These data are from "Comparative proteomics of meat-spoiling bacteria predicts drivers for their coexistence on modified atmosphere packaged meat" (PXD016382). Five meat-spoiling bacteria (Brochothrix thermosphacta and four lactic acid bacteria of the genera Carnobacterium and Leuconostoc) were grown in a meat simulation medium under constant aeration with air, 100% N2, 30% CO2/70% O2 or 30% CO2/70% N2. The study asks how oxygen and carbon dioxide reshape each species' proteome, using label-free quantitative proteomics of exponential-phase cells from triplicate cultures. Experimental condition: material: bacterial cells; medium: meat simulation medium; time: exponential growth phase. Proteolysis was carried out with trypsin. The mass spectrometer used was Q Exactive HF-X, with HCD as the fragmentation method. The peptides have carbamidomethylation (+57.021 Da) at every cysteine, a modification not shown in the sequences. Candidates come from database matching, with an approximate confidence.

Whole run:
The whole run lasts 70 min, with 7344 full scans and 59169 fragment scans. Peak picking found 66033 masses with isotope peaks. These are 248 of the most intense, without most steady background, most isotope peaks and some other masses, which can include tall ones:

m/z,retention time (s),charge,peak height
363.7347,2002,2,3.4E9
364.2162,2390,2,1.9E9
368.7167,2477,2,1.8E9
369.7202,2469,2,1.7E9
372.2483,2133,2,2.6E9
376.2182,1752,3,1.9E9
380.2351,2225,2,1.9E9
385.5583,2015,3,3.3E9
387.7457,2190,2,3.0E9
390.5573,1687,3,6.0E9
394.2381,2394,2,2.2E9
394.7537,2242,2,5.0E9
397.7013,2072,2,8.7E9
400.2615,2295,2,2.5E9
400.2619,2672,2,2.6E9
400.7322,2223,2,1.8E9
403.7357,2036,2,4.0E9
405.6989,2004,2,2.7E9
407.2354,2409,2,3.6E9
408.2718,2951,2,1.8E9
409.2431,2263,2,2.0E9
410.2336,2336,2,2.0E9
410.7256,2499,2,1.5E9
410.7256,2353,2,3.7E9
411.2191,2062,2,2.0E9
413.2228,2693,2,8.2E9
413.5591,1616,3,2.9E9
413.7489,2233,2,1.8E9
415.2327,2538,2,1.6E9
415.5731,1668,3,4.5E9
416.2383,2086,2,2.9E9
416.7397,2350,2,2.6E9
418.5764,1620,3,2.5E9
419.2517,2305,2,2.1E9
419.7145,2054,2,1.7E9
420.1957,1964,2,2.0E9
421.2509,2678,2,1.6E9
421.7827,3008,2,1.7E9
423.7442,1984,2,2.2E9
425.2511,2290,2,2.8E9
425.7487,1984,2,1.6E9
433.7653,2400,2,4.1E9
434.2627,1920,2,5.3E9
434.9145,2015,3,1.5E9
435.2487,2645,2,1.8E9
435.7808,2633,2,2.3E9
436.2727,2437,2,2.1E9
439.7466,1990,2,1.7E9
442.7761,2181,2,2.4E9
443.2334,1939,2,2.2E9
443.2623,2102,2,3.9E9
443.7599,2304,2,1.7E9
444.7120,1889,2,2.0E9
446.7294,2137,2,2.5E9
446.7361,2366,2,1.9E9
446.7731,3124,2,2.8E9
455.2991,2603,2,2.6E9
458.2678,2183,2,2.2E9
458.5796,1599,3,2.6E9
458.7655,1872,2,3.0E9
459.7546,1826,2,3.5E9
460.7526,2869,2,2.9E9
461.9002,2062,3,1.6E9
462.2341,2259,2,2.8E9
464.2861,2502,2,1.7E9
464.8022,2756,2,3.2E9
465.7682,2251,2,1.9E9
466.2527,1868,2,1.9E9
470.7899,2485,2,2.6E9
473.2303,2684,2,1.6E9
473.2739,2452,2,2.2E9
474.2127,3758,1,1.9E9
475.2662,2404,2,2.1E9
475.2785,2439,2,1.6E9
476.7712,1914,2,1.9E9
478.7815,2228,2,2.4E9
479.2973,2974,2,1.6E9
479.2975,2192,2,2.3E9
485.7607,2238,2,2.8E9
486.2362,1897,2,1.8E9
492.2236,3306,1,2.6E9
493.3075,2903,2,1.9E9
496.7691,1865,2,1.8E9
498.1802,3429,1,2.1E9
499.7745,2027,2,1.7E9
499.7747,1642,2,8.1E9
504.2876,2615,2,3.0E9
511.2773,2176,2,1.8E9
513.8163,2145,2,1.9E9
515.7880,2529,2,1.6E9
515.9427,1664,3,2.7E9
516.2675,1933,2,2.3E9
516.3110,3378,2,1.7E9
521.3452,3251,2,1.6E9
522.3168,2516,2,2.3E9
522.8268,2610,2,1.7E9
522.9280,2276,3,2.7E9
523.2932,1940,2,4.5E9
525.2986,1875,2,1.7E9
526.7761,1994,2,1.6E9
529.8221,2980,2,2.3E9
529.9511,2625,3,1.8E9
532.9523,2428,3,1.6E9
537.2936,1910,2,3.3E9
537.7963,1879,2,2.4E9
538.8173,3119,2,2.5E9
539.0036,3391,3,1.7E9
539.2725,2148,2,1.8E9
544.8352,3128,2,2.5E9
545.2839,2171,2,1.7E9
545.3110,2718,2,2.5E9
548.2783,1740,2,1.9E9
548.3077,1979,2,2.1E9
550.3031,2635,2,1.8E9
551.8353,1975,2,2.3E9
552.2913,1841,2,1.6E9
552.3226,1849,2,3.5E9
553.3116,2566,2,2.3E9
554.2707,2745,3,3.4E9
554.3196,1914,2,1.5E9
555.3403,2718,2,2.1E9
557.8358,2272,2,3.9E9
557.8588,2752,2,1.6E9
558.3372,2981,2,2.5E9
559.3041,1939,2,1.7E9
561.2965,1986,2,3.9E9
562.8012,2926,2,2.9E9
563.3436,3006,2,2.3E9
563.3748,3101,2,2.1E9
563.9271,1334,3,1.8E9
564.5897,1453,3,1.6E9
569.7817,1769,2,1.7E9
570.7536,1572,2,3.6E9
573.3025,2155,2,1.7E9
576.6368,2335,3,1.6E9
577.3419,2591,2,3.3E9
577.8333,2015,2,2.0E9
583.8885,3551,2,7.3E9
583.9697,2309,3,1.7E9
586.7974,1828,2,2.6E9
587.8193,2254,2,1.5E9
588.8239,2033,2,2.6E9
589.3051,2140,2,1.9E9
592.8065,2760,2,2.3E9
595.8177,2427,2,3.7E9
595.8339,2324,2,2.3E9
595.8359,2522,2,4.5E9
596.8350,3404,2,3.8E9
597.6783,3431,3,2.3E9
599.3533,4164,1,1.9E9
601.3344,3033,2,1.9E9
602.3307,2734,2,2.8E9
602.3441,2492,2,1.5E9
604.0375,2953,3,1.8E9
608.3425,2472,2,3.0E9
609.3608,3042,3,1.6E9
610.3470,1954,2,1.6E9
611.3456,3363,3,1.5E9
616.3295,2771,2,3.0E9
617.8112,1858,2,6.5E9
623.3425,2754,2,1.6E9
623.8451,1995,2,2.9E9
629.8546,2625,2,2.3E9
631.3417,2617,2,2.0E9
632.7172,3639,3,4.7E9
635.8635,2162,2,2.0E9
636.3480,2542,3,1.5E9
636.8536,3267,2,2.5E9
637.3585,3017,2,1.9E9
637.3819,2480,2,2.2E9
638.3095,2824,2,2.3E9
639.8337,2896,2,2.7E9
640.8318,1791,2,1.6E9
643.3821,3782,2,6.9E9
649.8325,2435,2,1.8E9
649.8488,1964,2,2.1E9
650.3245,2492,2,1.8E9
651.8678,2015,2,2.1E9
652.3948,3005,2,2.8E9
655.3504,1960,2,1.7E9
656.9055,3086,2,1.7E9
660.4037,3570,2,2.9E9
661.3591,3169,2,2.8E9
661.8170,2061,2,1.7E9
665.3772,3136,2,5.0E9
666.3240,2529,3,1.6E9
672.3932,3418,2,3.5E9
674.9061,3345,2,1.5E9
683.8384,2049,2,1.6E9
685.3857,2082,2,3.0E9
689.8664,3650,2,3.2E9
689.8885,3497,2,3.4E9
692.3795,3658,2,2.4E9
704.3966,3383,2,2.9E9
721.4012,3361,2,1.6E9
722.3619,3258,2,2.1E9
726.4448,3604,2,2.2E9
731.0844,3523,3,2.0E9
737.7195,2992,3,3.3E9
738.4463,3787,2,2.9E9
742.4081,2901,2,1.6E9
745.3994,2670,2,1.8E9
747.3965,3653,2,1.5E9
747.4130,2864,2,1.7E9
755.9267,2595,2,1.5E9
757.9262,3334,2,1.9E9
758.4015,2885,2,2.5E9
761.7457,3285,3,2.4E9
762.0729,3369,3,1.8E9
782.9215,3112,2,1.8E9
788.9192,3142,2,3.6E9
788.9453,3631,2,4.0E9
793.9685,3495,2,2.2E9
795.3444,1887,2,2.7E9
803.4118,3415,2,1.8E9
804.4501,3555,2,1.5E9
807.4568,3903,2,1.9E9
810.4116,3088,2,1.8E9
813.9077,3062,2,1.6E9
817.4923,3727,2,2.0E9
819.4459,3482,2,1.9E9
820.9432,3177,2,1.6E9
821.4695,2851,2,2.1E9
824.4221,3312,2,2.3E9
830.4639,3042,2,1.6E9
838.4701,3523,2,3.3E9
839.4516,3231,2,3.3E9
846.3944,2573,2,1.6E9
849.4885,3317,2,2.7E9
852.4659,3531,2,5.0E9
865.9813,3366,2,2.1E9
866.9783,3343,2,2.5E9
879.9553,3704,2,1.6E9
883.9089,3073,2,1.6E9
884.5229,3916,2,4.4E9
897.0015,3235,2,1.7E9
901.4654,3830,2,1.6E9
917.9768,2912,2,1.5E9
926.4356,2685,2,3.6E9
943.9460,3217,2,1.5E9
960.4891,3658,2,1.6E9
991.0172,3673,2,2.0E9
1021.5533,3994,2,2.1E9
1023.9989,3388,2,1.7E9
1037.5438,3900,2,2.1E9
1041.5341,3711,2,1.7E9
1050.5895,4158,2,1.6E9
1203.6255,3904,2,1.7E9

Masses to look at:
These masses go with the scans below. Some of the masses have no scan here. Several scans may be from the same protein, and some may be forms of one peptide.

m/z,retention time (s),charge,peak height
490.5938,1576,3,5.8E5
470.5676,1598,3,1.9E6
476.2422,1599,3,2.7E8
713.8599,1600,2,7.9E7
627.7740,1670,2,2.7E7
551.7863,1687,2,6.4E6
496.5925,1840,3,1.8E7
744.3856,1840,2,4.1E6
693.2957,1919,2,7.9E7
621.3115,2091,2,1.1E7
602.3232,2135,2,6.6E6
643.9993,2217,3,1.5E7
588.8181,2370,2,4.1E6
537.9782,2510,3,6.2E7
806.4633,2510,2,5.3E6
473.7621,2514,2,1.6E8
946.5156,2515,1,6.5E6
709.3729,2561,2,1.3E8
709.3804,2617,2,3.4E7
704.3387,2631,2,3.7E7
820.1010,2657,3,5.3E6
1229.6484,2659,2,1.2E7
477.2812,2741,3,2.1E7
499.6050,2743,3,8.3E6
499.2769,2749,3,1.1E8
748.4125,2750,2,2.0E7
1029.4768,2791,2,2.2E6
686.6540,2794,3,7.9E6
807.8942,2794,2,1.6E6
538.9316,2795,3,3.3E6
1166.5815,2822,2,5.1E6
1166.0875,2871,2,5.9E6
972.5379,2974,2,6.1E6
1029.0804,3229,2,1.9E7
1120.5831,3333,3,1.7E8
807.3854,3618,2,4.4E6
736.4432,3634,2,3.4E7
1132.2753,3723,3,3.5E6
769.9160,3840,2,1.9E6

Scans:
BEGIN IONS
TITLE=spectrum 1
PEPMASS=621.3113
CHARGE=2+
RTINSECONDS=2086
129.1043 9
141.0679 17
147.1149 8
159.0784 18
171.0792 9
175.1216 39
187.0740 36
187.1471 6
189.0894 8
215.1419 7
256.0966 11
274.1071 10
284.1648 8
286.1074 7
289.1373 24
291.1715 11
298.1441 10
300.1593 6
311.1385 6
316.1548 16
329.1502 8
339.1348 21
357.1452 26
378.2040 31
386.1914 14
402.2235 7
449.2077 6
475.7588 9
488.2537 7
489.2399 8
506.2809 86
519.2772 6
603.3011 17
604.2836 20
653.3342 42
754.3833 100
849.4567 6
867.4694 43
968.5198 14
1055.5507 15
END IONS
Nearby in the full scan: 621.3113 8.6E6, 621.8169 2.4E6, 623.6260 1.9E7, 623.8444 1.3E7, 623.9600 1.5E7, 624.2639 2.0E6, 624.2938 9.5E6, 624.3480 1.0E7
Peak annotations:
147.1149 → y1 +K
291.1715 → y3 +GS
378.2040 → y4 +S
653.3342 → y6 +FQ
754.3833 → y7 +T
867.4694 → y8 +L
968.5198 → y9 +T
1055.5507 → y10 +S
187.0740 → b2 +AD
274.1071 → b3 +S
129.1043 → y1-H2O
488.2537 → y5-H2O
489.2399 → y5-NH3
849.4567 → y8-H2O
475.7588 → y9-H2O²⁺
519.2772 → y10-H2O²⁺
256.0966 → b3-H2O
357.1452 → b4-H2O
159.0784 → a2
171.0792 → int ST-H2O
187.1471 → int TL-CO
189.0894 → int ST
215.1419 → int TL
Candidate sequences:
#1 ADSTLTFQSGSK, probability 0.99

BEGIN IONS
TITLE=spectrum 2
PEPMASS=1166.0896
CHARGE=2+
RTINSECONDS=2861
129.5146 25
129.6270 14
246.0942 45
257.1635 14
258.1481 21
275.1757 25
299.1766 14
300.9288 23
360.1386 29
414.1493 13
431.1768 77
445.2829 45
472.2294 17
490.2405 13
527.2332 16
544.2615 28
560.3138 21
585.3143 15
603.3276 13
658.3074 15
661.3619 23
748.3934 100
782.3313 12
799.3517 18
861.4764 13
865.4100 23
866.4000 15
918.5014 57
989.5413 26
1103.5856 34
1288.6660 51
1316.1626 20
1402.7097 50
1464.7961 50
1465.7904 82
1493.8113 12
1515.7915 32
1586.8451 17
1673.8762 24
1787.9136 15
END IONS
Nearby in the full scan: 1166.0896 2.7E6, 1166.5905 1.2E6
Peak annotations:
275.1757 → y2 +QK
445.2829 → y4 +GI
560.3138 → y5 +D
661.3619 → y6 +T
748.3934 → y7 +S
861.4764 → y8 +I
918.5014 → y9 +G
989.5413 → y10 +A
1103.5856 → y11 +N
1288.6660 → y13 +GQ
1402.7097 → y14 +N
1515.7915 → y15 +L
1586.8451 → y16 +A
1673.8762 → y17 +S
1787.9136 → y18 +N
246.0942 → b2 +NM
360.1386 → b3 +N
431.1768 → b4 +A
544.2615 → b5 +L
658.3074 → b6 +N
257.1635 → y2-H2O
258.1481 → y2-NH3
414.1493 → b4-NH3
527.2332 → b5-NH3
799.3517 → b8-NH3
299.1766 → int NAL
Candidate sequences:
#1 NMNALNSALNGQNAGISTDGIQK, probability 0.99

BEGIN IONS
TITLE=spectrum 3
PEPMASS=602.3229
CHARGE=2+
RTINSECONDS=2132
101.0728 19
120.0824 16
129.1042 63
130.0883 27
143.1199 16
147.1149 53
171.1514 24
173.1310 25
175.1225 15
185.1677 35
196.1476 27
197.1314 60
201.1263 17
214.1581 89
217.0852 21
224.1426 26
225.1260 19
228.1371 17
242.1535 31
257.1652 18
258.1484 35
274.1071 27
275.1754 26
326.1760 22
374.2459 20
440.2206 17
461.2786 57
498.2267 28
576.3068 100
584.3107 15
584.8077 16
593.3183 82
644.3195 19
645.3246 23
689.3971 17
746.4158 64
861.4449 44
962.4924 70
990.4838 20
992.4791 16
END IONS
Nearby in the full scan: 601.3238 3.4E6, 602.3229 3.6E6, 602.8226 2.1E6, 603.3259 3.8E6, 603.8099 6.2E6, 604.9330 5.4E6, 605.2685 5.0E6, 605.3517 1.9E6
Peak annotations:
147.1149 → y1 +K
275.1754 → y2 +Q
374.2459 → y3 +V
461.2786 → y4 +S
576.3068 → y5 +N[Deamidated]
689.3971 → y6 +L
746.4158 → y7 +G
861.4449 → y8 +D
962.4924 → y9 +T
242.1535 → b2 +QL
129.1042 → y1-H2O
130.0883 → y1-NH3
257.1652 → y2-H2O
258.1484 → y2-NH3
224.1426 → b2-H2O
225.1260 → b2-NH3
326.1760 → b3-NH3
440.2206 → b4-H2O
498.2267 → b5-NH3
101.0728 → a1
214.1581 → a2
593.3183 → p-H2O²⁺
217.0852 → int TD
228.1371 → int VQ
274.1071 → int TDG
Candidate sequences:
#1 QLTDGLN[Deamidated]SVQK, probability 0.99

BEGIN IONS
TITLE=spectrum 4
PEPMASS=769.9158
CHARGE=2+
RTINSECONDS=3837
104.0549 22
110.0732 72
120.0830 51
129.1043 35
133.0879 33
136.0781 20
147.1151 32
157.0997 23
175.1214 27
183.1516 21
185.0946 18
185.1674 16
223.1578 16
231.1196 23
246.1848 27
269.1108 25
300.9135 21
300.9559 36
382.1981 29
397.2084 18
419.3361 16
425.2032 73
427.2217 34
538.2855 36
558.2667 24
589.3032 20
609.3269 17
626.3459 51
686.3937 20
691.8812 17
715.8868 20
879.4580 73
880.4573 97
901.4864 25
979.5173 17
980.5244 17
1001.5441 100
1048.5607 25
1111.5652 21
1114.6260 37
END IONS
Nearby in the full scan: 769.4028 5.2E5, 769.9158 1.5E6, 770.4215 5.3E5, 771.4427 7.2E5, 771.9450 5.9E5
Peak annotations:
147.1151 → y1 +K
246.1848 → y2 +V
589.3032 → y5 +NND
1001.5441 → y9
1114.6260 → y10 +I
626.3459 → y11²⁺ +H
157.0997 → b1 +[Carbamyl]-I
425.2032 → b3 +MH
538.2855 → b4 +I
609.3269 → b5 +A
129.1043 → a1
397.2084 → a3
269.1108 → int MH
382.1981 → int MHI
104.0549 → immonium M
110.0732 → immonium H
Candidate sequences:
#1 [Carbamyl]-IMHIAEVLNNDVK, probability 0.90

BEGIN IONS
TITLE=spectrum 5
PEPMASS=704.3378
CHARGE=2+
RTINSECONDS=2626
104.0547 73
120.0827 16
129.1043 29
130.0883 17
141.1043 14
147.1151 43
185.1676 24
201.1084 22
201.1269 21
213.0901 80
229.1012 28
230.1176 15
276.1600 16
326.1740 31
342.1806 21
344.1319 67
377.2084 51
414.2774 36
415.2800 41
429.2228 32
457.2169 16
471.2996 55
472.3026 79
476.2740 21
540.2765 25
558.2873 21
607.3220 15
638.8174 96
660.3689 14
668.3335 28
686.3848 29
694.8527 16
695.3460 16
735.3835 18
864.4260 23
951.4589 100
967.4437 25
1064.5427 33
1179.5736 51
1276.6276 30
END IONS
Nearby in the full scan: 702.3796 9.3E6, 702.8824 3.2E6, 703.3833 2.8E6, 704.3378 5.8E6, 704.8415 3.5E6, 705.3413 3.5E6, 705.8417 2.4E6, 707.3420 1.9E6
Peak annotations:
147.1151 → y1 +K
276.1600 → y2 +E
377.2084 → y3 +T
476.2740 → y4 +V
607.3220 → y5 +M
735.3835 → y6 +Q
864.4260 → y7 +E
951.4589 → y8 +S
1064.5427 → y9 +I
1179.5736 → y10 +D
1276.6276 → y11 +P
638.8174 → y11²⁺
229.1012 → b2 +MP
344.1319 → b3 +D
457.2169 → b4 +I
129.1043 → y1-H2O
130.0883 → y1-NH3
201.1084 → a2
429.2228 → a4
201.1269 → int IS
213.0901 → int PD
326.1740 → int PDI
104.0547 → immonium M
Candidate sequences:
#1 MPDISEQMVTEK, probability 0.99

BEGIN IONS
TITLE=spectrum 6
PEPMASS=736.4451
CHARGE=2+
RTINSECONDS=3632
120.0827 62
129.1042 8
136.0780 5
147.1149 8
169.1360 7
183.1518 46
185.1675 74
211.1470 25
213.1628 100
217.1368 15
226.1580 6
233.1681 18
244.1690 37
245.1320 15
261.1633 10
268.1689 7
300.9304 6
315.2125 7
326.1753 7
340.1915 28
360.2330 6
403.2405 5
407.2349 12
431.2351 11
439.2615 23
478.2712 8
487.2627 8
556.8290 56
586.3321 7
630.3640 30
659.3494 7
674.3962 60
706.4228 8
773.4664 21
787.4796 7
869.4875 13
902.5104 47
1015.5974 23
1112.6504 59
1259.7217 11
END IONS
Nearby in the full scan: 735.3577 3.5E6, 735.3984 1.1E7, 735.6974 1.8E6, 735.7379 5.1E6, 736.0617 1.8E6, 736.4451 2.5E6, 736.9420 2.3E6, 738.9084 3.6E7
Peak annotations:
147.1149 → y1 +K
244.1690 → y2 +P
407.2349 → y3 +Y
478.2712 → y4 +A
674.3962 → y6 +PV
773.4664 → y7 +V
902.5104 → y8 +E
1015.5974 → y9 +I
1112.6504 → y10 +P
556.8290 → y10²⁺
1259.7217 → y11 +F
630.3640 → y11²⁺
213.1628 → b2 +VI
360.2330 → b3 +F
129.1042 → y1-H2O
226.1580 → y2-H2O
185.1675 → a2
183.1518 → int PI-CO
211.1470 → int PI
217.1368 → int FP-CO
233.1681 → int IF-CO
245.1320 → int FP
261.1633 → int IF
268.1689 → int PVA
326.1753 → int EVP
340.1915 → int PIE
431.2351 → int PVAY
439.2615 → int PIEV
487.2627 → int FPIE
120.0827 → immonium F
136.0780 → immonium Y
Candidate sequences:
#1 VIFPIEVPVAYPK, probability 0.99

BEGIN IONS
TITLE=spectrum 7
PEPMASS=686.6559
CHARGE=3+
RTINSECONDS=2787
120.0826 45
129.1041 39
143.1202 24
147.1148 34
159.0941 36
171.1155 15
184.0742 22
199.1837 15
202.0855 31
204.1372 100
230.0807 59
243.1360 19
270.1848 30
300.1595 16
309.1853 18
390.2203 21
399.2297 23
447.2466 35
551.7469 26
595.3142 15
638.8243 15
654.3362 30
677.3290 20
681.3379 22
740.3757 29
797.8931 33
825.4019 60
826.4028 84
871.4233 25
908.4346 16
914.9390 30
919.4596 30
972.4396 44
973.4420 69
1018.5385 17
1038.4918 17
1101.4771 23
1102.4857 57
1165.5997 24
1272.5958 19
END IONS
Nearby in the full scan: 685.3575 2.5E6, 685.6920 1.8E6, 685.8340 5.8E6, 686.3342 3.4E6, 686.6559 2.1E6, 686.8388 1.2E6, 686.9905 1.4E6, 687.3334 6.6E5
Peak annotations:
147.1148 → y1 +K
919.4596 → y8
1018.5385 → y9 +V
1165.5997 → y10 +F
740.3757 → y12²⁺ +WQ
797.8931 → y13²⁺ +D
871.4233 → y14²⁺ +F
914.9390 → y15²⁺ +S
230.0807 → b2 +ND
129.1041 → y1-H2O
638.8243 → y11-NH3²⁺
202.0855 → a2
120.0826 → immonium F
159.0941 → immonium W
Candidate sequences:
#1 NDSFDWQFVSNKEEANK, probability 0.99
Probably mixed in: VGIEM[Oxidation]GSSFGWGK, 2+, precursor 685.84. Ions: y2 204.1372, b3 270.1848, y3 390.2203, b4 399.2297, y8 825.4019, y9 972.4396, y10 1101.4771

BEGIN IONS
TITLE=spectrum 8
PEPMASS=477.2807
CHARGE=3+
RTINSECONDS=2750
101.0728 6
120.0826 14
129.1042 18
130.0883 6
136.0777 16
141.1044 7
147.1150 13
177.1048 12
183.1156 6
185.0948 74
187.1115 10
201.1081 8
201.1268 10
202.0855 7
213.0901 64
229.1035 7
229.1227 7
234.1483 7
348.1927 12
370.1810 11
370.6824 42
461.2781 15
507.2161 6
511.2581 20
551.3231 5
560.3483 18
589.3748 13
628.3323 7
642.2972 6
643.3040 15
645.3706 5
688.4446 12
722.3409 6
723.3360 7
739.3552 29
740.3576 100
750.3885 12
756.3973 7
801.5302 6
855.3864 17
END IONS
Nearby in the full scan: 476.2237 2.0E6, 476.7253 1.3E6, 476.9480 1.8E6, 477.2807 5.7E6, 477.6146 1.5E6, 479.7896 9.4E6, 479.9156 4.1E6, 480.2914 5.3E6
Peak annotations:
147.1150 → y1 +K
589.3748 → y5
688.4446 → y6 +V
801.5302 → y7 +L
551.3231 → y10²⁺ +GDQ
229.1227 → b2 +LD
129.1042 → y1-H2O
130.0883 → y1-NH3
201.1268 → a2
101.0728 → immonium Q
Candidate sequences:
#1 LDVGDQLVSNLKK picked at isotope +1, probability 0.85

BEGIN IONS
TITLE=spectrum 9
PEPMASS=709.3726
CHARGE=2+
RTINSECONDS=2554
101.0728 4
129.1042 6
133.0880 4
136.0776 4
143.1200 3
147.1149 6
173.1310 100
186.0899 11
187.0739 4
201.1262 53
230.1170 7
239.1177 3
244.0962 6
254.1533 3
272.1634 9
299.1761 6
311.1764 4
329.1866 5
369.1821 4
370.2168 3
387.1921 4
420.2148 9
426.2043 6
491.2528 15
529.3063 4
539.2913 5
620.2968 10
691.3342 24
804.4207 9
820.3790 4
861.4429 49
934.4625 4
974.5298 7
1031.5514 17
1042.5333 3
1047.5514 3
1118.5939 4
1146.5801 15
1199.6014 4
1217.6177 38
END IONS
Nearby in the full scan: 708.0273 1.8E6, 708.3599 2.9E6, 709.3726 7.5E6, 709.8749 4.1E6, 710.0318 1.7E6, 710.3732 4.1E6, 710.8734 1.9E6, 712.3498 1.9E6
Peak annotations:
147.1149 → y1 +K
420.2148 → y4 +GSE
491.2528 → y5 +A
620.2968 → y6 +E
691.3342 → y7 +A
804.4207 → y8 +L
861.4429 → y9 +G
974.5298 → y10 +L
1031.5514 → y11 +G
1146.5801 → y12 +D
1217.6177 → y13 +A
201.1262 → b2 +TV
272.1634 → b3 +A
387.1921 → b4 +D
129.1042 → y1-H2O
1199.6014 → y13-H2O
254.1533 → b3-H2O
369.1821 → b4-H2O
426.2043 → b5-H2O
539.2913 → b6-H2O
173.1310 → a2
187.0739 → int AD
244.0962 → int ADG
Candidate sequences:
#1 TVADGLGLAEAGSEK, probability 0.99

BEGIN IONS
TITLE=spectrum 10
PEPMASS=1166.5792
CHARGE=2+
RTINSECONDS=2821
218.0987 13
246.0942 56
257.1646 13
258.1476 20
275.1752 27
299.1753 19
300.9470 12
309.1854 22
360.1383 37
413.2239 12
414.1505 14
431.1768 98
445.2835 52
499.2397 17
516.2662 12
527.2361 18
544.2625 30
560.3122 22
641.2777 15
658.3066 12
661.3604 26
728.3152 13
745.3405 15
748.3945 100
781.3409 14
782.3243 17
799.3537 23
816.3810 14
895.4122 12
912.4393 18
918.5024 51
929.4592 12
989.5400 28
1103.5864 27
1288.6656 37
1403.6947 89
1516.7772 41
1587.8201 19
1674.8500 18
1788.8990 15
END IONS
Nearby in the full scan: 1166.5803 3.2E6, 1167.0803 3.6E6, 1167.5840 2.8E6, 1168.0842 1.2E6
Compared with scan 2, the neutral mass is about 0.98 Da heavier. The peaks in common include that scan's y4, y5, y6, y7, y9, y10, y11 and y13. Moved by the same mass: scan 2's y14 to 1403.6947, y15 to 1516.7772, y16 to 1587.8201, y17 to 1674.8500, y18 to 1788.8990.
Peak annotations:
275.1752 → y2 +QK
445.2835 → y4 +GI
560.3122 → y5 +D
661.3604 → y6 +T
748.3945 → y7 +S
918.5024 → y9 +GI
989.5400 → y10 +A
1103.5864 → y11 +N
1288.6656 → y13 +GQ
1403.6947 → y14 +N[Deamidated]
1516.7772 → y15 +L
1587.8201 → y16 +A
1674.8500 → y17 +S
1788.8990 → y18 +N
246.0942 → b2 +NM
360.1383 → b3 +N
431.1768 → b4 +A
544.2625 → b5 +L
658.3066 → b6 +N
745.3405 → b7 +S
816.3810 → b8 +A
929.4592 → b9 +L
257.1646 → y2-H2O
258.1476 → y2-NH3
414.1505 → b4-NH3
527.2361 → b5-NH3
641.2777 → b6-NH3
728.3152 → b7-NH3
799.3537 → b8-NH3
912.4393 → b9-NH3
218.0987 → a2
516.2662 → a5
299.1753 → int NAL
Candidate sequences:
#1 NMNALNSALN[Deamidated]GQNAGISTDGIQK, probability 0.99

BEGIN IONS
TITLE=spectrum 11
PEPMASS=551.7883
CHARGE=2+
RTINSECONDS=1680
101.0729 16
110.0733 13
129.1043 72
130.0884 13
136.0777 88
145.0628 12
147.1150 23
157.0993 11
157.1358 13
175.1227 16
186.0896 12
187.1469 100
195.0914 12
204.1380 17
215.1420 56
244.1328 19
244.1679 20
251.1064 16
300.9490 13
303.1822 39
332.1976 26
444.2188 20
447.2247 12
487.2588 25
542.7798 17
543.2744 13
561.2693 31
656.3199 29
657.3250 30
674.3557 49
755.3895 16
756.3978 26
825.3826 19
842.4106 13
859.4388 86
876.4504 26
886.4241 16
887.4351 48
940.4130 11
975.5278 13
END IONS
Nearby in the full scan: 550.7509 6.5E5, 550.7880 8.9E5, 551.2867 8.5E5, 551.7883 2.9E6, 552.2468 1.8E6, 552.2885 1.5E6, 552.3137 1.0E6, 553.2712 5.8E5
Peak annotations:
147.1150 → y1 +K
204.1380 → y2 +G
332.1976 → y4 +GA
447.2247 → y5 +D
561.2693 → y6 +N
674.3557 → y7 +L
859.4388 → y9 +GQ
145.0628 → b2 +SG
244.1328 → b3 +V
129.1043 → y1-H2O
130.0884 → y1-NH3
657.3250 → y7-NH3
842.4106 → y9-NH3
542.7798 → p-H2O²⁺
543.2744 → p-NH3²⁺
186.0896 → int GAG
101.0729 → immonium Q
Candidate sequences:
#1 SGVGQLNDGAGK, probability 0.99

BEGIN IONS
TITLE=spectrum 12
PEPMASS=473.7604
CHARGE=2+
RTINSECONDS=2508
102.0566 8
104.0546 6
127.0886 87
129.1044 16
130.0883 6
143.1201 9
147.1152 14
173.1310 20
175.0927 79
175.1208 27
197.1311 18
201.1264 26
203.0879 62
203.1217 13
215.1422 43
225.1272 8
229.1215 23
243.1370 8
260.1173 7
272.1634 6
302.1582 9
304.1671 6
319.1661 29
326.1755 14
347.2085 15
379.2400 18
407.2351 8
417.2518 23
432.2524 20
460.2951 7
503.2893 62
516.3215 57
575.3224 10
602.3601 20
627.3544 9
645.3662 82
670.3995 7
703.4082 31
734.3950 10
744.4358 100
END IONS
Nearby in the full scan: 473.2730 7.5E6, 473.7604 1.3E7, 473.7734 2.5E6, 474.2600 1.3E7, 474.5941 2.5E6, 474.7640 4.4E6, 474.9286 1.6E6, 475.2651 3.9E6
Peak annotations:
175.1208 → y1 +R
304.1671 → y2 +E
417.2518 → y3 +L
516.3215 → y4 +V
645.3662 → y5 +E
744.4358 → y6 +V
203.0879 → b2 +AM
302.1582 → b3 +V
627.3544 → y5-H2O
175.0927 → a2
201.1264 → int VE-CO
215.1422 → int LE-CO
225.1272 → int LE-H2O
229.1215 → int VE
243.1370 → int LE
102.0566 → immonium E
104.0546 → immonium M
Candidate sequences:
#1 AMVEVLER, probability 0.99

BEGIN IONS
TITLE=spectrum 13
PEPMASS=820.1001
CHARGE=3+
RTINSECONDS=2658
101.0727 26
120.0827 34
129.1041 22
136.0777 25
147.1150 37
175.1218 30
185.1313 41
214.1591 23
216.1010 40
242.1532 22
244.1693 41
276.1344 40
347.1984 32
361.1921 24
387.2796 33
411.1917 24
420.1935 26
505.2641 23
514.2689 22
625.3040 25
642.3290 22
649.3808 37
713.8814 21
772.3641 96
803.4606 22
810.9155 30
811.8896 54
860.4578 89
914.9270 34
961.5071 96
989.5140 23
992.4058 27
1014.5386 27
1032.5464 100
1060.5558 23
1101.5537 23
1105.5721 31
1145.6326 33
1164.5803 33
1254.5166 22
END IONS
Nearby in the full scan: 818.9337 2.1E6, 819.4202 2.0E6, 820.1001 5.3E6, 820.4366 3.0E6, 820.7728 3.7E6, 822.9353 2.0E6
Peak annotations:
147.1150 → y1 +K
347.1984 → y3 +AE
860.4578 → y8
961.5071 → y9 +T
1032.5464 → y10 +A
1145.6326 → y11 +L
185.1313 → b2 +LA
514.2689 → b6
642.3290 → b7 +Q
129.1041 → y1-H2O
1014.5386 → y10-H2O
625.3040 → b7-NH3
216.1010 → int SGA
101.0727 → immonium Q
Candidate sequences:
#1 LAANSGQLQSGASQLATGTNQLAEK, probability 0.90

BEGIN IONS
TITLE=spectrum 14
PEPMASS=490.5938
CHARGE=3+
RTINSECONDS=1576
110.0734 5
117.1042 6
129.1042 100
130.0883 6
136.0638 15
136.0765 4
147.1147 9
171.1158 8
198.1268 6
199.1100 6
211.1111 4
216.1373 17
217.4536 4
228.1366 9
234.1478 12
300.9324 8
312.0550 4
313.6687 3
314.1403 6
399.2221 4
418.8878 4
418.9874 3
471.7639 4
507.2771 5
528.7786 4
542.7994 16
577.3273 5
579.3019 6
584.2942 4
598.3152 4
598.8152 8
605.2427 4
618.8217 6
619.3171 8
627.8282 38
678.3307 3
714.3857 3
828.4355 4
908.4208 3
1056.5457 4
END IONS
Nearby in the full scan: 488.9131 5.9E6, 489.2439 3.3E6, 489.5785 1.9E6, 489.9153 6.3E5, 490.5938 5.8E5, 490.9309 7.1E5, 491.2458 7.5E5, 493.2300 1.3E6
Peak annotations:
147.1147 → y1 +K
234.1478 → y2 +S
577.3273 → y5 +TEI
714.3857 → y6 +H
828.4355 → y7 +N
1056.5457 → y9 +DL
528.7786 → y9²⁺
579.3019 → y10²⁺ +T
627.8282 → y11²⁺ +P
418.8878 → y11³⁺
216.1373 → b2 +SK
618.8217 → b11²⁺
129.1042 → y1-H2O
130.0883 → y1-NH3
619.3171 → y11-NH3²⁺
198.1268 → b2-H2O
199.1100 → b2-NH3
314.1403 → int PTD
678.3307 → int PTDLNH
110.0734 → immonium H
Candidate sequences:
#1 SKPTDLNHTEISK, probability 0.90

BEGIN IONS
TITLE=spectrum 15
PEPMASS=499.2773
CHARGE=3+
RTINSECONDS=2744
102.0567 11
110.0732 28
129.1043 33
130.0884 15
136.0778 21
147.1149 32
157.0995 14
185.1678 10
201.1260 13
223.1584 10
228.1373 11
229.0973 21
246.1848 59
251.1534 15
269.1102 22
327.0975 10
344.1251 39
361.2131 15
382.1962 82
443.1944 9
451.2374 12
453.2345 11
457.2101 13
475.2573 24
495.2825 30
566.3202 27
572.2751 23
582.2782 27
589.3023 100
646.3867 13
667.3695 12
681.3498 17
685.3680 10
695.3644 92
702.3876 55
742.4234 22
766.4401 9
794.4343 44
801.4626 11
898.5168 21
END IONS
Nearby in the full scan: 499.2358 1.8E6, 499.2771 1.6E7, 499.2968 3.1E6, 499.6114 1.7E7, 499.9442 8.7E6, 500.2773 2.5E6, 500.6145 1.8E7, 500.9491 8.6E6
Against scan 4, the neutral mass is about 43.01 Da lighter. The peaks in common include that scan's y1, y2 and y5. Moved by the same mass: that scan's b3 to 382.1962, b4 to 495.2825, b5 to 566.3202.
Peak annotations:
147.1149 → y1 +K
246.1848 → y2 +V
361.2131 → y3 +D
475.2573 → y4 +N
589.3023 → y5 +N
702.3876 → y6 +L
801.4626 → y7 +V
382.1962 → b3 +IMH
495.2825 → b4 +I
566.3202 → b5 +A
695.3644 → b6 +E
794.4343 → b7 +V
129.1043 → y1-H2O
130.0884 → y1-NH3
572.2751 → y5-NH3
685.3680 → y6-NH3
667.3695 → a6
766.4401 → a7
223.1584 → int HI-CO
228.1373 → int LN
229.0973 → int NN
251.1534 → int HI
269.1102 → int MH
344.1251 → int NND
443.1944 → int NNDV
451.2374 → int HIAE
453.2345 → int MHIA
457.2101 → int LNND
102.0567 → immonium E
110.0732 → immonium H
Candidate sequences:
#1 IMHIAEVLNNDVK, probability 0.99

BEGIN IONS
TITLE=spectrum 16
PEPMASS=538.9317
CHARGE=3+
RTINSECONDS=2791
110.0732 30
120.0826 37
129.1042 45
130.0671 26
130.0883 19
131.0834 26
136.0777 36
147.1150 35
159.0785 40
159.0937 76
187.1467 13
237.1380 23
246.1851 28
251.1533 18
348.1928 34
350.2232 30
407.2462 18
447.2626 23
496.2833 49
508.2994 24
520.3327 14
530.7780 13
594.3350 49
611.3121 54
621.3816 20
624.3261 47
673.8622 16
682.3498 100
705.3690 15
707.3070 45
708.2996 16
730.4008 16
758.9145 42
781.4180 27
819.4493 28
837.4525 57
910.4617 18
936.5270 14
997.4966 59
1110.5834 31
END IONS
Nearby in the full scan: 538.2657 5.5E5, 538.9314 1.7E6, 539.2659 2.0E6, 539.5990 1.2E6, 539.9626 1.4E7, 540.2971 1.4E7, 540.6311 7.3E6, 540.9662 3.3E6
Peak annotations:
147.1150 → y1 +K
131.0834 → y2²⁺ +N
348.1928 → y3 +S
447.2626 → y4 +V
594.3350 → y5 +F
707.3070 → b6
129.1042 → y1-H2O
130.0883 → y1-NH3
705.3690 → y6-NH3
120.0826 → immonium F
159.0937 → immonium W
Candidate sequences:
#1 KNDSFDWQFVSNK, probability 0.99

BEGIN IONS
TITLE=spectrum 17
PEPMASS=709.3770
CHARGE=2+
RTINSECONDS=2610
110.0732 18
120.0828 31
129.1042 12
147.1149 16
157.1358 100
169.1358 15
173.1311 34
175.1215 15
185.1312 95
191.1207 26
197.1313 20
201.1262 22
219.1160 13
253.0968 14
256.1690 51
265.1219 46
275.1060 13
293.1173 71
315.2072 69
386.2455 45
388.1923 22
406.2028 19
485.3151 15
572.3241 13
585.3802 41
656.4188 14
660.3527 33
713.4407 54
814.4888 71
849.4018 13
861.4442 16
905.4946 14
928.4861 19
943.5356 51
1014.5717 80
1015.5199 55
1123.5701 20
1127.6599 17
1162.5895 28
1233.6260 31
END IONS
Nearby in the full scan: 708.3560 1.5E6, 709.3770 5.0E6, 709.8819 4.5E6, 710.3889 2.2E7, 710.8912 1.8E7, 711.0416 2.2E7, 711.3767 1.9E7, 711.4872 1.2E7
The same precursor as scan 9. The peaks in common include that scan's b2, y1 and y9.
Peak annotations:
147.1149 → y1 +K
861.4442 → y9
201.1262 → b2 +TV
173.1311 → a2
Candidate sequences:
#1 TVADGLGLAEAGSEK, probability 0.60

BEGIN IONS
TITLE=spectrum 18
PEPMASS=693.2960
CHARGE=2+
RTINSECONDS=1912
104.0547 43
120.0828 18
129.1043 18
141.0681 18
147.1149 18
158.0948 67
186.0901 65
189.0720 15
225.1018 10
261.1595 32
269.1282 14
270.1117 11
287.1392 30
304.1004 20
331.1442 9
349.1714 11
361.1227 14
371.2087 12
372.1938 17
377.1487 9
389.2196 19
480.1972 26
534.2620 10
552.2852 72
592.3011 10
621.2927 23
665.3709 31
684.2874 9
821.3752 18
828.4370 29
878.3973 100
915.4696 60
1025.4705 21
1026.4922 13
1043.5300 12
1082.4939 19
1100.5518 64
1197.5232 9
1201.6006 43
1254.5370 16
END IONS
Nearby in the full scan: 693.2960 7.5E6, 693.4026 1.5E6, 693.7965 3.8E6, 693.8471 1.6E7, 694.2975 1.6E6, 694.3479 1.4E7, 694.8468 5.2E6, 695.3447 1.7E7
Peak annotations:
147.1149 → y1 +K
534.2620 → y5
621.2927 → y6 +S
821.3752 → y8 +EA
878.3973 → y9 +G
1025.4705 → y10 +F
1082.4939 → y11 +G
1197.5232 → y12 +D
1254.5370 → y13 +G
189.0720 → b2 +MG
304.1004 → b3 +D
361.1227 → b4 +G
129.1043 → y1-H2O
684.2874 → p-H2O²⁺
377.1487 → int GDGF
104.0547 → immonium M
120.0828 → immonium F
Candidate sequences:
#1 MGDGFGEASNASDK, probability 0.99
Probably mixed in: NATGQSYIYQNK, 2+, precursor 693.85. Ions: b2 186.0901, y2 261.1595, b3 287.1392, y3 389.2196, y4 552.2852, y5 665.3709, y6 828.4370, y7 915.4696, y8 1043.5300, y9 1100.5518, y10 1201.6006

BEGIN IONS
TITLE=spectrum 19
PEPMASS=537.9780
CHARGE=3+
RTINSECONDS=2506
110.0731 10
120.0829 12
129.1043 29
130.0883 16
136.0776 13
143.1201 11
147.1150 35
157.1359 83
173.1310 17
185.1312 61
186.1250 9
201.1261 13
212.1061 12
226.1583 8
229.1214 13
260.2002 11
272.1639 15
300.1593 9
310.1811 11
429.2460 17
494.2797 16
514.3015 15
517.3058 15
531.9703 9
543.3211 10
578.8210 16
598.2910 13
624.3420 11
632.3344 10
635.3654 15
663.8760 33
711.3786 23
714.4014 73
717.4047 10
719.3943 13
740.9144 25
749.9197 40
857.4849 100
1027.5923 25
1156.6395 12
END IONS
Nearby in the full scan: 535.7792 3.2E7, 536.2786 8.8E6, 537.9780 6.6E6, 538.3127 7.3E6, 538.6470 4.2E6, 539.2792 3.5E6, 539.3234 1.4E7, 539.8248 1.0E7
Peak annotations:
147.1150 → y1 +K
260.2002 → y2 +I
517.3058 → y4 +EQ
632.3344 → y5 +D
857.4849 → y7 +PK
429.2460 → y7²⁺
1027.5923 → y9 +GL
514.3015 → y9²⁺
1156.6395 → y10 +E
578.8210 → y10²⁺
635.3654 → y11²⁺ +L
663.8760 → y12²⁺ +G
714.4014 → y13²⁺ +T
749.9197 → y14²⁺ +A
185.1312 → b2 +IA
129.1043 → y1-H2O
130.0883 → y1-NH3
740.9144 → y14-H2O²⁺
624.3420 → b7-H2O
157.1359 → a2
531.9703 → p-H2O³⁺
226.1583 → int PK
272.1639 → int TGL
300.1593 → int GLE
598.2910 → int PKDEQ
711.3786 → int PKDEQI
Candidate sequences:
#1 IATGLEGLPKDEQIK, probability 0.99

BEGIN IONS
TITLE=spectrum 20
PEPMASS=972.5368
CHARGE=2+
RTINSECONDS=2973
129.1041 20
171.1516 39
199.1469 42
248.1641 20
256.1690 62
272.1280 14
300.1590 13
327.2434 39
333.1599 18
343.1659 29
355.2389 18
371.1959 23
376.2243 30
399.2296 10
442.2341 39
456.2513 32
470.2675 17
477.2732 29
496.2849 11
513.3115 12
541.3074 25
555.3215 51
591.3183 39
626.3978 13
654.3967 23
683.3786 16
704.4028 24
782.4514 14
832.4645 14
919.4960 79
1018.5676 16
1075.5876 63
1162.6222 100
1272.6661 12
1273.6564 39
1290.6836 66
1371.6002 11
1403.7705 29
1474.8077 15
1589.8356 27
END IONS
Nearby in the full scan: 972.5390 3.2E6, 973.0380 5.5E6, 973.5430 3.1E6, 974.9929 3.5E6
Peak annotations:
248.1641 → y2 +TK
376.2243 → y4 +GA
477.2732 → y5 +T
591.3183 → y6 +N
704.4028 → y7 +L
832.4645 → y8 +Q
919.4960 → y9 +S
1018.5676 → y10 +V
1075.5876 → y11 +G
1162.6222 → y12 +S
1290.6836 → y13 +Q
1403.7705 → y14 +L
1474.8077 → y15 +A
1589.8356 → y16 +D
199.1469 → b2 +VV
256.1690 → b3 +G
355.2389 → b4 +V
470.2675 → b5 +D
541.3074 → b6 +A
654.3967 → b7 +L
782.4514 → b8 +Q
129.1041 → y1-H2O
1272.6661 → y13-H2O
1273.6564 → y13-NH3
171.1516 → a2
327.2434 → a4
513.3115 → a6
626.3978 → a7
272.1280 → int GVD
300.1590 → int DAL
343.1659 → int GVDA
371.1959 → int VGVD
399.2296 → int VDAL
Candidate sequences:
#1 VVGVDALQSGVSQLNTGATK, probability 0.99

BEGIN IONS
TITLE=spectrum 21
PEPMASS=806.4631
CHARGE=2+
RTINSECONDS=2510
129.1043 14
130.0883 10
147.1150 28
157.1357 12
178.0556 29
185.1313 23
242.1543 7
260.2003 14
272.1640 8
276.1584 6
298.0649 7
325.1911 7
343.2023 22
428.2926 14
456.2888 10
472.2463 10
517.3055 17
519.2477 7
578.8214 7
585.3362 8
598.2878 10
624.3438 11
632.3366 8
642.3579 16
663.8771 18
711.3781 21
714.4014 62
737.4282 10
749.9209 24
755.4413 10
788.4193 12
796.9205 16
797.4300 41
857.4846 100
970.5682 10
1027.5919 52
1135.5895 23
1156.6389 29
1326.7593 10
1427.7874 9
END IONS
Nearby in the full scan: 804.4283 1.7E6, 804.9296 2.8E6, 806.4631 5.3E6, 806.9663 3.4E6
Same neutral mass as scan 19, in a different charge state and at about the same time. The peaks in common include that scan's y5, y7, y9, y10, y10²⁺, y12²⁺, y13²⁺ and y14²⁺.
Peak annotations:
147.1150 → y1 +K
260.2003 → y2 +I
517.3055 → y4 +EQ
632.3366 → y5 +D
857.4846 → y7 +PK
970.5682 → y8 +L
1027.5919 → y9 +G
1156.6389 → y10 +E
578.8214 → y10²⁺
663.8771 → y12²⁺ +GL
1427.7874 → y13 +T
714.4014 → y13²⁺
749.9209 → y14²⁺ +A
185.1313 → b2 +IA
343.2023 → b4 +TG
456.2888 → b5 +L
585.3362 → b6 +E
642.3579 → b7 +G
755.4413 → b8 +L
129.1043 → y1-H2O
130.0883 → y1-NH3
325.1911 → b4-H2O
624.3438 → b7-H2O
737.4282 → b8-H2O
157.1357 → a2
428.2926 → a5
242.1543 → int QI
272.1640 → int TGL
598.2878 → int PKDEQ
711.3781 → int PKDEQI
Candidate sequences:
#1 IATGLEGLPKDEQIK, probability 0.99

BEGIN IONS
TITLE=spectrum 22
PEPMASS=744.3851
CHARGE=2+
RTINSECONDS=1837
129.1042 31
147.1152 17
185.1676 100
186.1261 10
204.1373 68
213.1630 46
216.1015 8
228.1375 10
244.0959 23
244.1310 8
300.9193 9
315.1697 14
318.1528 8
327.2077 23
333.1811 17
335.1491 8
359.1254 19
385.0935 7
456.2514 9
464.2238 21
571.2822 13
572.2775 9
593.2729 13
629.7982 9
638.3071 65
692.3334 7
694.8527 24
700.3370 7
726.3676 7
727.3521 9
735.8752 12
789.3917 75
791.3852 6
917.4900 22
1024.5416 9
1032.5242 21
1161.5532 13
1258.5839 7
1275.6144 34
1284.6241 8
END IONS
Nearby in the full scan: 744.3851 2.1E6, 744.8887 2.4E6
Peak annotations:
147.1152 → y1 +K
204.1373 → y2 +G
333.1811 → y3 +E
464.2238 → y4 +M
593.2729 → y5 +E
692.3334 → y6 +V
789.3917 → y7 +P
917.4900 → y8 +K
1032.5242 → y9 +D
1161.5532 → y10 +E
1275.6144 → y11 +N
638.3071 → y11²⁺
694.8527 → y12²⁺ +I
213.1630 → b2 +VI
327.2077 → b3 +N
456.2514 → b4 +E
571.2822 → b5 +D
1024.5416 → b9
1284.6241 → b11 +ME
129.1042 → y1-H2O
186.1261 → y2-H2O
315.1697 → y3-H2O
572.2775 → y10-H2O²⁺
1258.5839 → y11-NH3
629.7982 → y11-NH3²⁺
185.1676 → a2
735.8752 → p-NH3²⁺
216.1015 → int NE-CO
228.1375 → int IN
244.0959 → int NE
244.1310 → int DK
359.1254 → int NED
Candidate sequences:
#1 VINEDKPVEMEGK, probability 0.99

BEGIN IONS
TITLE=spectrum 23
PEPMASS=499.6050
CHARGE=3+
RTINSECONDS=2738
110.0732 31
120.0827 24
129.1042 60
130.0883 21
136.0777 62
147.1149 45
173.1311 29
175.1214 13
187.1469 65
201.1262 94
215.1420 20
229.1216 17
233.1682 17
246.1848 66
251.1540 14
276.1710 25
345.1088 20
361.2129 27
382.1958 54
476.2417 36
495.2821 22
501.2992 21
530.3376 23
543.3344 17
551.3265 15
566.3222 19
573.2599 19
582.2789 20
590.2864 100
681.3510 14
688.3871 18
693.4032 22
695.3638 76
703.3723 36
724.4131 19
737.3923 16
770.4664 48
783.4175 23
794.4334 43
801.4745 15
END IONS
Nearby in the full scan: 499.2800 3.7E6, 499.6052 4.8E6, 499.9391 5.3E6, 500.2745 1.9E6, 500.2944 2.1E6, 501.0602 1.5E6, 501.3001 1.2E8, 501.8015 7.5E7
Relative to scan 15, this peptide measures about 0.98 Da heavier. Shared peaks include that scan's b3, b4, b5, b6, b7, y1, y2 and y3. Moved by the same mass: scan 15's y4 to 476.2417, y5 to 590.2864, y6 to 703.3723.
Peak annotations:
147.1149 → y1 +K
246.1848 → y2 +V
361.2129 → y3 +D
476.2417 → y4 +N[Deamidated]
590.2864 → y5 +N
703.3723 → y6 +L
382.1958 → b3 +IMH
495.2821 → b4 +I
566.3222 → b5 +A
695.3638 → b6 +E
794.4334 → b7 +V
129.1042 → y1-H2O
130.0883 → y1-NH3
573.2599 → y5-NH3
201.1262 → int EV-CO
229.1216 → int EV
251.1540 → int HI
345.1088 → int NN[Deamidated]D
110.0732 → immonium H
Candidate sequences:
#1 IMHIAEVLNN[Deamidated]DVK, probability 0.98

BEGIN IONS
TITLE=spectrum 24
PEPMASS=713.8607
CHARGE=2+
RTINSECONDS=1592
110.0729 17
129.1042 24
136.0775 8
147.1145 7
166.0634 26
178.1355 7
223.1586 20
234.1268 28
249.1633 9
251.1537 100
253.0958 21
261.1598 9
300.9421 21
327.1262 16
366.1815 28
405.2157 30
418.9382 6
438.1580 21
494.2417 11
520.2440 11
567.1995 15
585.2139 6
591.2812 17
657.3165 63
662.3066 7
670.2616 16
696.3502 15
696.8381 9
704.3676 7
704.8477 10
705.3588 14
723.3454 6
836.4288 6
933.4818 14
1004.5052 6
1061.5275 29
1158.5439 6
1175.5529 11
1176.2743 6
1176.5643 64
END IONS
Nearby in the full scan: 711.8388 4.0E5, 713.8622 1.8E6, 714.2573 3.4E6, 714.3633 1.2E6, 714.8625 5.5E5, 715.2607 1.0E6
Peak annotations:
147.1145 → y1 +K
261.1598 → y2 +N
405.2157 → y4 +GS
520.2440 → y5 +D
591.2812 → y6 +A
704.3676 → y7 +L
933.4818 → y9 +TQ
1004.5052 → y10 +A
1061.5275 → y11 +G
1176.5643 → y12 +D
657.3165 → y13²⁺ +H
251.1537 → b2 +LH
366.1815 → b3 +D
494.2417 → b5 +GA
723.3454 → b7 +TQ
836.4288 → b8 +L
129.1042 → y1-H2O
1158.5439 → y12-H2O
223.1586 → a2
704.8477 → p-H2O²⁺
253.0958 → int HD
110.0729 → immonium H
Candidate sequences:
#1 LHDGATQLADGSNK, probability 0.99

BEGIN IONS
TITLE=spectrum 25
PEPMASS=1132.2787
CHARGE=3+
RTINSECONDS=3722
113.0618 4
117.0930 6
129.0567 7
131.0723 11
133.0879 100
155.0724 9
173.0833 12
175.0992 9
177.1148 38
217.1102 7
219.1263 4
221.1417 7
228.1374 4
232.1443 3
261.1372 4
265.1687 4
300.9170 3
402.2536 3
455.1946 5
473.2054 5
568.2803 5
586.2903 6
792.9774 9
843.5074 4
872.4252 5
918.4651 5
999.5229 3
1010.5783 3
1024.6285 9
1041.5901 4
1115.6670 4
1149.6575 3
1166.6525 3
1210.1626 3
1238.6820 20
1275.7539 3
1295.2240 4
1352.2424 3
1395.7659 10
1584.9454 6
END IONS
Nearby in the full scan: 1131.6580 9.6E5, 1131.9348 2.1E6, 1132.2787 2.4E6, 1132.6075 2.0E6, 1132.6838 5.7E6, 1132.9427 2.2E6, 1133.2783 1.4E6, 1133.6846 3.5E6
Peak annotations: none made
Candidate sequences: unassigned

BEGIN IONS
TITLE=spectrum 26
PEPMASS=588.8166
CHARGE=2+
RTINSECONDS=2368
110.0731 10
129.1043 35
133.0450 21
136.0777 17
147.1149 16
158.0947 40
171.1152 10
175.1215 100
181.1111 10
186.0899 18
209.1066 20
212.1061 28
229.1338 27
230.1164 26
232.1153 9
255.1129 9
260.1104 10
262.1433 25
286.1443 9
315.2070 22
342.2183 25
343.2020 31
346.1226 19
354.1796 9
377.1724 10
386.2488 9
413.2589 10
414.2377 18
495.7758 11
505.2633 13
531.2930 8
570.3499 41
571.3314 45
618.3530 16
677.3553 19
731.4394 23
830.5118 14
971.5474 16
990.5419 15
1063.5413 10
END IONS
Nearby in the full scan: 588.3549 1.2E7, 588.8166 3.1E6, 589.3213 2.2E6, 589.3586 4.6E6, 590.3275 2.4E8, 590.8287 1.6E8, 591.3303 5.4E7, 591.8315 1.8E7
Peak annotations:
677.3553 → y7
1063.5413 → y11
171.1152 → b2 +LG
286.1443 → b3 +D
Candidate sequences:
#1 LGDTLGDASTKV, probability 0.65

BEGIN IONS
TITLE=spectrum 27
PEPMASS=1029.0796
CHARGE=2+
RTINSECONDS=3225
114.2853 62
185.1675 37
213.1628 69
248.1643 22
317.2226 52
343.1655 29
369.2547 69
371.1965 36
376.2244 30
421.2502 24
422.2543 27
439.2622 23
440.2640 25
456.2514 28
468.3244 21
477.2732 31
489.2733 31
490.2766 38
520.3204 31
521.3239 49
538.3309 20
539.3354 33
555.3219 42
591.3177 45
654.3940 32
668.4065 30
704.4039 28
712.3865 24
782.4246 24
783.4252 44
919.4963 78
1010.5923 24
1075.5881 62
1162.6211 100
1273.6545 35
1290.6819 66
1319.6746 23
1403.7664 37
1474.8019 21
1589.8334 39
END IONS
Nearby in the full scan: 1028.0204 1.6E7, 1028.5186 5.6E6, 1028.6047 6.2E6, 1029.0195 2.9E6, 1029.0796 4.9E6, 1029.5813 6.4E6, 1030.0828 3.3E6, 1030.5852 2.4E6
Compared with scan 20, this peptide measures about 113.09 Da heavier. Recurring here: that scan's y7, y9, y11, y12, y13, y14, y15 and y16. Moved by the same mass: scan 20's b3 to 369.2547 (b4 here), b4 to 468.3244 (b5 here), b6 to 654.3940 (b7 here).
Peak annotations:
248.1643 → y2 +TK
376.2244 → y4 +GA
477.2732 → y5 +T
591.3177 → y6 +N
704.4039 → y7 +L
919.4963 → y9 +SQ
1075.5881 → y11 +GV
1162.6211 → y12 +S
1290.6819 → y13 +Q
1403.7664 → y14 +L
1474.8019 → y15 +A
1589.8334 → y16 +D
213.1628 → b2 +LV
369.2547 → b4 +VG
468.3244 → b5 +V
654.3940 → b7 +DA
1273.6545 → y13-NH3
185.1675 → a2
343.1655 → int GVDA
371.1965 → int VGVD
Candidate sequences:
#1 LVVGVDALQSGVSQLNTGATK, probability 0.99

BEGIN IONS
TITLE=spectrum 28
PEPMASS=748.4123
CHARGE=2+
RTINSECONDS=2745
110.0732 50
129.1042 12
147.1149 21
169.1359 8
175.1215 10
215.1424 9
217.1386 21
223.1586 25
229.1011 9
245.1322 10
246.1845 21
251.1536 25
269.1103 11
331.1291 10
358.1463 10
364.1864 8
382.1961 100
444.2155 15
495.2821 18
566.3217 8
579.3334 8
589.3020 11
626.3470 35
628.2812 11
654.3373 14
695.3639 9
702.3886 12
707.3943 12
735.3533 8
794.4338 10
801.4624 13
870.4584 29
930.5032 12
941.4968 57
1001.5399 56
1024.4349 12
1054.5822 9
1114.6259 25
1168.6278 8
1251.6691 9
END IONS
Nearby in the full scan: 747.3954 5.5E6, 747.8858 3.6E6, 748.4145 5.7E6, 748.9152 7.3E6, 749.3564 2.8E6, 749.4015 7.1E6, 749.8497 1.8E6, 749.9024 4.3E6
The same neutral mass as scan 15, at another charge and at about the same time. Shared peaks include that scan's b5, b6, b7, y1, y2, y5, y6 and y7.
Peak annotations:
147.1149 → y1 +K
246.1845 → y2 +V
589.3020 → y5 +NND
702.3886 → y6 +L
801.4624 → y7 +V
930.5032 → y8 +E
1001.5399 → y9 +A
1114.6259 → y10 +I
626.3470 → y11²⁺ +H
245.1322 → b2 +IM
382.1961 → b3 +H
495.2821 → b4 +I
566.3217 → b5 +A
695.3639 → b6 +E
794.4338 → b7 +V
129.1042 → y1-H2O
364.1864 → b3-H2O
217.1386 → a2
223.1586 → int HI-CO
251.1536 → int HI
269.1103 → int MH
110.0732 → immonium H
Candidate sequences:
#1 IMHIAEVLNNDVK, probability 0.99
Probably mixed in: ISENIAYQYAVAR, 2+, precursor 749.40. Ions: y1 175.1215, b4 444.2155, y5 579.3334, y6 707.3943, y7 870.4584, y8 941.4968, y9 1054.5822, y10 1168.6278

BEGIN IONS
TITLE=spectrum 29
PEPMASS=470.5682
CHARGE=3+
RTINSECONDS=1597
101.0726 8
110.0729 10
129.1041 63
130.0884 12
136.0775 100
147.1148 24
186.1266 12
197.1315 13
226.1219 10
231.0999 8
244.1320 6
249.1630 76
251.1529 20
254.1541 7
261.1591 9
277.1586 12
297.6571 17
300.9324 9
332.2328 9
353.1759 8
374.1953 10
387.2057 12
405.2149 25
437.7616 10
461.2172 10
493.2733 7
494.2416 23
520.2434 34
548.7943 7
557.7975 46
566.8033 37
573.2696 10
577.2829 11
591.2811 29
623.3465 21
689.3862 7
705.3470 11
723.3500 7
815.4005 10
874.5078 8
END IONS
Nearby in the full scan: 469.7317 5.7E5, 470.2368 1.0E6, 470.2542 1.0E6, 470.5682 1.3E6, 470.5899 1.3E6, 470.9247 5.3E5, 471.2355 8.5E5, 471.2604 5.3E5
Peak annotations:
147.1148 → y1 +K
261.1591 → y2 +N
405.2149 → y4 +GS
520.2434 → y5 +D
591.2811 → y6 +A
815.4005 → y8 +Q[Ammonia-loss]L
251.1529 → b2 +LH
494.2416 → b5 +DGA
129.1041 → y1-H2O
130.0884 → y1-NH3
244.1320 → y2-NH3
387.2057 → y4-H2O
573.2696 → y6-H2O
577.2829 → b6-H2O
705.3470 → p²⁺
110.0729 → immonium H
Candidate sequences:
#1 LHDGATQ[Ammonia-loss]LADGSNK, probability 0.40

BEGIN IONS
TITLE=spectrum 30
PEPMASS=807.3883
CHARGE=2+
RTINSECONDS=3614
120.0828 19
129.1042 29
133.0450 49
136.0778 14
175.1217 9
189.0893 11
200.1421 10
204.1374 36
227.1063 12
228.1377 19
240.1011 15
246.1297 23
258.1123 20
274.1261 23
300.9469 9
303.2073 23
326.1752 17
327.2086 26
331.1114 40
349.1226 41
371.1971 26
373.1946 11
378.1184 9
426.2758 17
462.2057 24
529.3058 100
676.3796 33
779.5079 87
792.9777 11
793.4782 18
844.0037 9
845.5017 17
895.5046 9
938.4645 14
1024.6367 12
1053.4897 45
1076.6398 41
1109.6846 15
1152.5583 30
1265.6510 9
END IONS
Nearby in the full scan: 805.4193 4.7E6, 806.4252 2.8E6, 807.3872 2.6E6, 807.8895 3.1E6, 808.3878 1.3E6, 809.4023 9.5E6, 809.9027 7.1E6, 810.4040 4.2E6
Peak annotations:
204.1374 → y2 +GK
303.2073 → y3 +V
529.3058 → y5 +PE
676.3796 → y6 +F
938.4645 → y8 +MM
1053.4897 → y9 +D
1152.5583 → y10 +V
1265.6510 → y11 +L
189.0893 → b2 +ST
349.1226 → b3 +C
462.2057 → b4 +L
129.1042 → y1-H2O
331.1114 → b3-H2O
227.1063 → int PE
246.1297 → int CL-CO
274.1261 → int CL
326.1752 → int PEV
373.1946 → int CLV
378.1184 → int DMM
120.0828 → immonium F
133.0450 → immonium C(cam)
Candidate sequences:
#1 STCLVDMMFPEVGK, probability 0.99

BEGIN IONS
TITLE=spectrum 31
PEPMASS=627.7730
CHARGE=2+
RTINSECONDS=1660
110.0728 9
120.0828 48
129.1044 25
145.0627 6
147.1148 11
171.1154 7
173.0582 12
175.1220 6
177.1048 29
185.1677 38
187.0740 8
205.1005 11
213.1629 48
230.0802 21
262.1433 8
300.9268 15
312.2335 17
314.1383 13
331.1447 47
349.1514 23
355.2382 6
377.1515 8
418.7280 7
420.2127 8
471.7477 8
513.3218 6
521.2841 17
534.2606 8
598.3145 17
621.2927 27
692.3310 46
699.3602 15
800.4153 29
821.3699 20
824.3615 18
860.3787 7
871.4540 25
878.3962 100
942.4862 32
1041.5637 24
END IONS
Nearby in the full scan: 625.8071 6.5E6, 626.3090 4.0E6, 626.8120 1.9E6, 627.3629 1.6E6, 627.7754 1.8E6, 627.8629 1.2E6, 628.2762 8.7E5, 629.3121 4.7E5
Compared with scan 18, this peptide measures about 131.05 Da lighter. The peaks in common include that scan's y1, y5, y6, y8 and y9. Moved by the same mass: scan 18's b3 to 173.0582 (b2 here), b4 to 230.0802 (b3 here).
Peak annotations:
147.1148 → y1 +K
262.1433 → y2 +D
420.2127 → y4 +AS
534.2606 → y5 +N
621.2927 → y6 +S
692.3310 → y7 +A
821.3699 → y8 +E
878.3962 → y9 +G
173.0582 → b2 +GD
230.0802 → b3 +G
377.1515 → b4 +F
129.1044 → y1-H2O
860.3787 → y9-H2O
145.0627 → a2
120.0828 → immonium F
Candidate sequences:
#1 GDGFGEASNASDK, probability 0.99

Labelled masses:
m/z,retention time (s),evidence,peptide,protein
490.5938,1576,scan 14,SKPTDLNHTEISK,DUF3533 domain-containing protein (A0A291C051)
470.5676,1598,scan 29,LHDGATQ[Ammonia-loss]LADGSNK (only a guess),"DUF3533 domain-containing protein (A0A291C051), if the peptide is right"
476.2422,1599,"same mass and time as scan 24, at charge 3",LHDGATQLADGSNK,DUF3533 domain-containing protein (A0A291C051)
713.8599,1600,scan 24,LHDGATQLADGSNK,DUF3533 domain-containing protein (A0A291C051)
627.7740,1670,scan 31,GDGFGEASNASDK,DUF3533 domain-containing protein (A0A291C051)
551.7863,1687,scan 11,SGVGQLNDGAGK,DUF3533 domain-containing protein (A0A291C051)
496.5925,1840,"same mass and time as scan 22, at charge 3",VINEDKPVEMEGK,DUF3533 domain-containing protein (A0A291C051)
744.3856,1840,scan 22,VINEDKPVEMEGK,DUF3533 domain-containing protein (A0A291C051)
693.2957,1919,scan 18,MGDGFGEASNASDK,DUF3533 domain-containing protein (A0A291C051)
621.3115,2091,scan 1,ADSTLTFQSGSK,DUF3533 domain-containing protein (A0A291C051)
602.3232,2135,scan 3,QLTDGLN[Deamidated]SVQK,DUF3533 domain-containing protein (A0A291C051)
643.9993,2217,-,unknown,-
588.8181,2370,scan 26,LGDTLGDASTKV (uncertain),"DUF3533 domain-containing protein (A0A291C051), if the peptide is right"
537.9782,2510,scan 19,IATGLEGLPKDEQIK,DUF3533 domain-containing protein (A0A291C051)
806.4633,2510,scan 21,IATGLEGLPKDEQIK,DUF3533 domain-containing protein (A0A291C051)
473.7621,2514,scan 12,AMVEVLER,lutA
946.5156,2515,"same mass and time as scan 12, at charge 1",AMVEVLER,lutA
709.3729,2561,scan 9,TVADGLGLAEAGSEK,DUF3533 domain-containing protein (A0A291C051)
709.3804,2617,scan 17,TVADGLGLAEAGSEK (uncertain),"DUF3533 domain-containing protein (A0A291C051), if the peptide is right"
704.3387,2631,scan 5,MPDISEQMVTEK,lutA
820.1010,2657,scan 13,LAANSGQLQSGASQLATGTNQLAEK,DUF3533 domain-containing protein (A0A291C051)
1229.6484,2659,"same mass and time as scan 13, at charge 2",LAANSGQLQSGASQLATGTNQLAEK,DUF3533 domain-containing protein (A0A291C051)
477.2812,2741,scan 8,LDVGDQLVSNLKK picked at isotope +1,DUF3533 domain-containing protein (A0A291C051)
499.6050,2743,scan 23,IMHIAEVLNN[Deamidated]DVK,lutA
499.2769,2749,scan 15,IMHIAEVLNNDVK,lutA
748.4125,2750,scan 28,IMHIAEVLNNDVK,lutA
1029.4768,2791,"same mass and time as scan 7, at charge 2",NDSFDWQFVSNKEEANK,DUF3533 domain-containing protein (A0A291C051)
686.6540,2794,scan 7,NDSFDWQFVSNKEEANK,DUF3533 domain-containing protein (A0A291C051)
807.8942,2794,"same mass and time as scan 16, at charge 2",KNDSFDWQFVSNK,DUF3533 domain-containing protein (A0A291C051)
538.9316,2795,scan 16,KNDSFDWQFVSNK,DUF3533 domain-containing protein (A0A291C051)
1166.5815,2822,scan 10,NMNALNSALN[Deamidated]GQNAGISTDGIQK,DUF3533 domain-containing protein (A0A291C051)
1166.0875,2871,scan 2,NMNALNSALNGQNAGISTDGIQK,DUF3533 domain-containing protein (A0A291C051)
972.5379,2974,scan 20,VVGVDALQSGVSQLNTGATK,DUF3533 domain-containing protein (A0A291C051)
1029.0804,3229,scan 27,LVVGVDALQSGVSQLNTGATK,DUF3533 domain-containing protein (A0A291C051)
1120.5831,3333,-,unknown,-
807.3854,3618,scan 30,STCLVDMMFPEVGK,lutA
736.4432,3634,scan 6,VIFPIEVPVAYPK,DUF3533 domain-containing protein (A0A291C051)
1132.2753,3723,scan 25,unknown,-
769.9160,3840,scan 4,[Carbamyl]-IMHIAEVLNNDVK,lutA

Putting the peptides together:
- Scans 1, 2, 3, 6, 7, 8, 9, 10, 11, 13, 14, 16, 18, 19, 20, 21, 22, 24, 27 and 31: 18 peptides of DUF3533 domain-containing protein (CNY62_10270, A0A291C051). These scans cover residues 54-66, 68-97, 177-190, 213-224, 226-246, 359-407, 533-547, 632-656, 662-687, 727-739 and 765-777 of its 939 residues. Scans 17, 26 and 29 may belong here too.
- Scans 4, 5, 12, 15, 23, 28 and 30: 4 peptides of Iron-sulfur oxidase component (lutA, A0A1D2K8Z4). These scans cover residues 7-28, 181-192 and 228-240 of its 243 residues.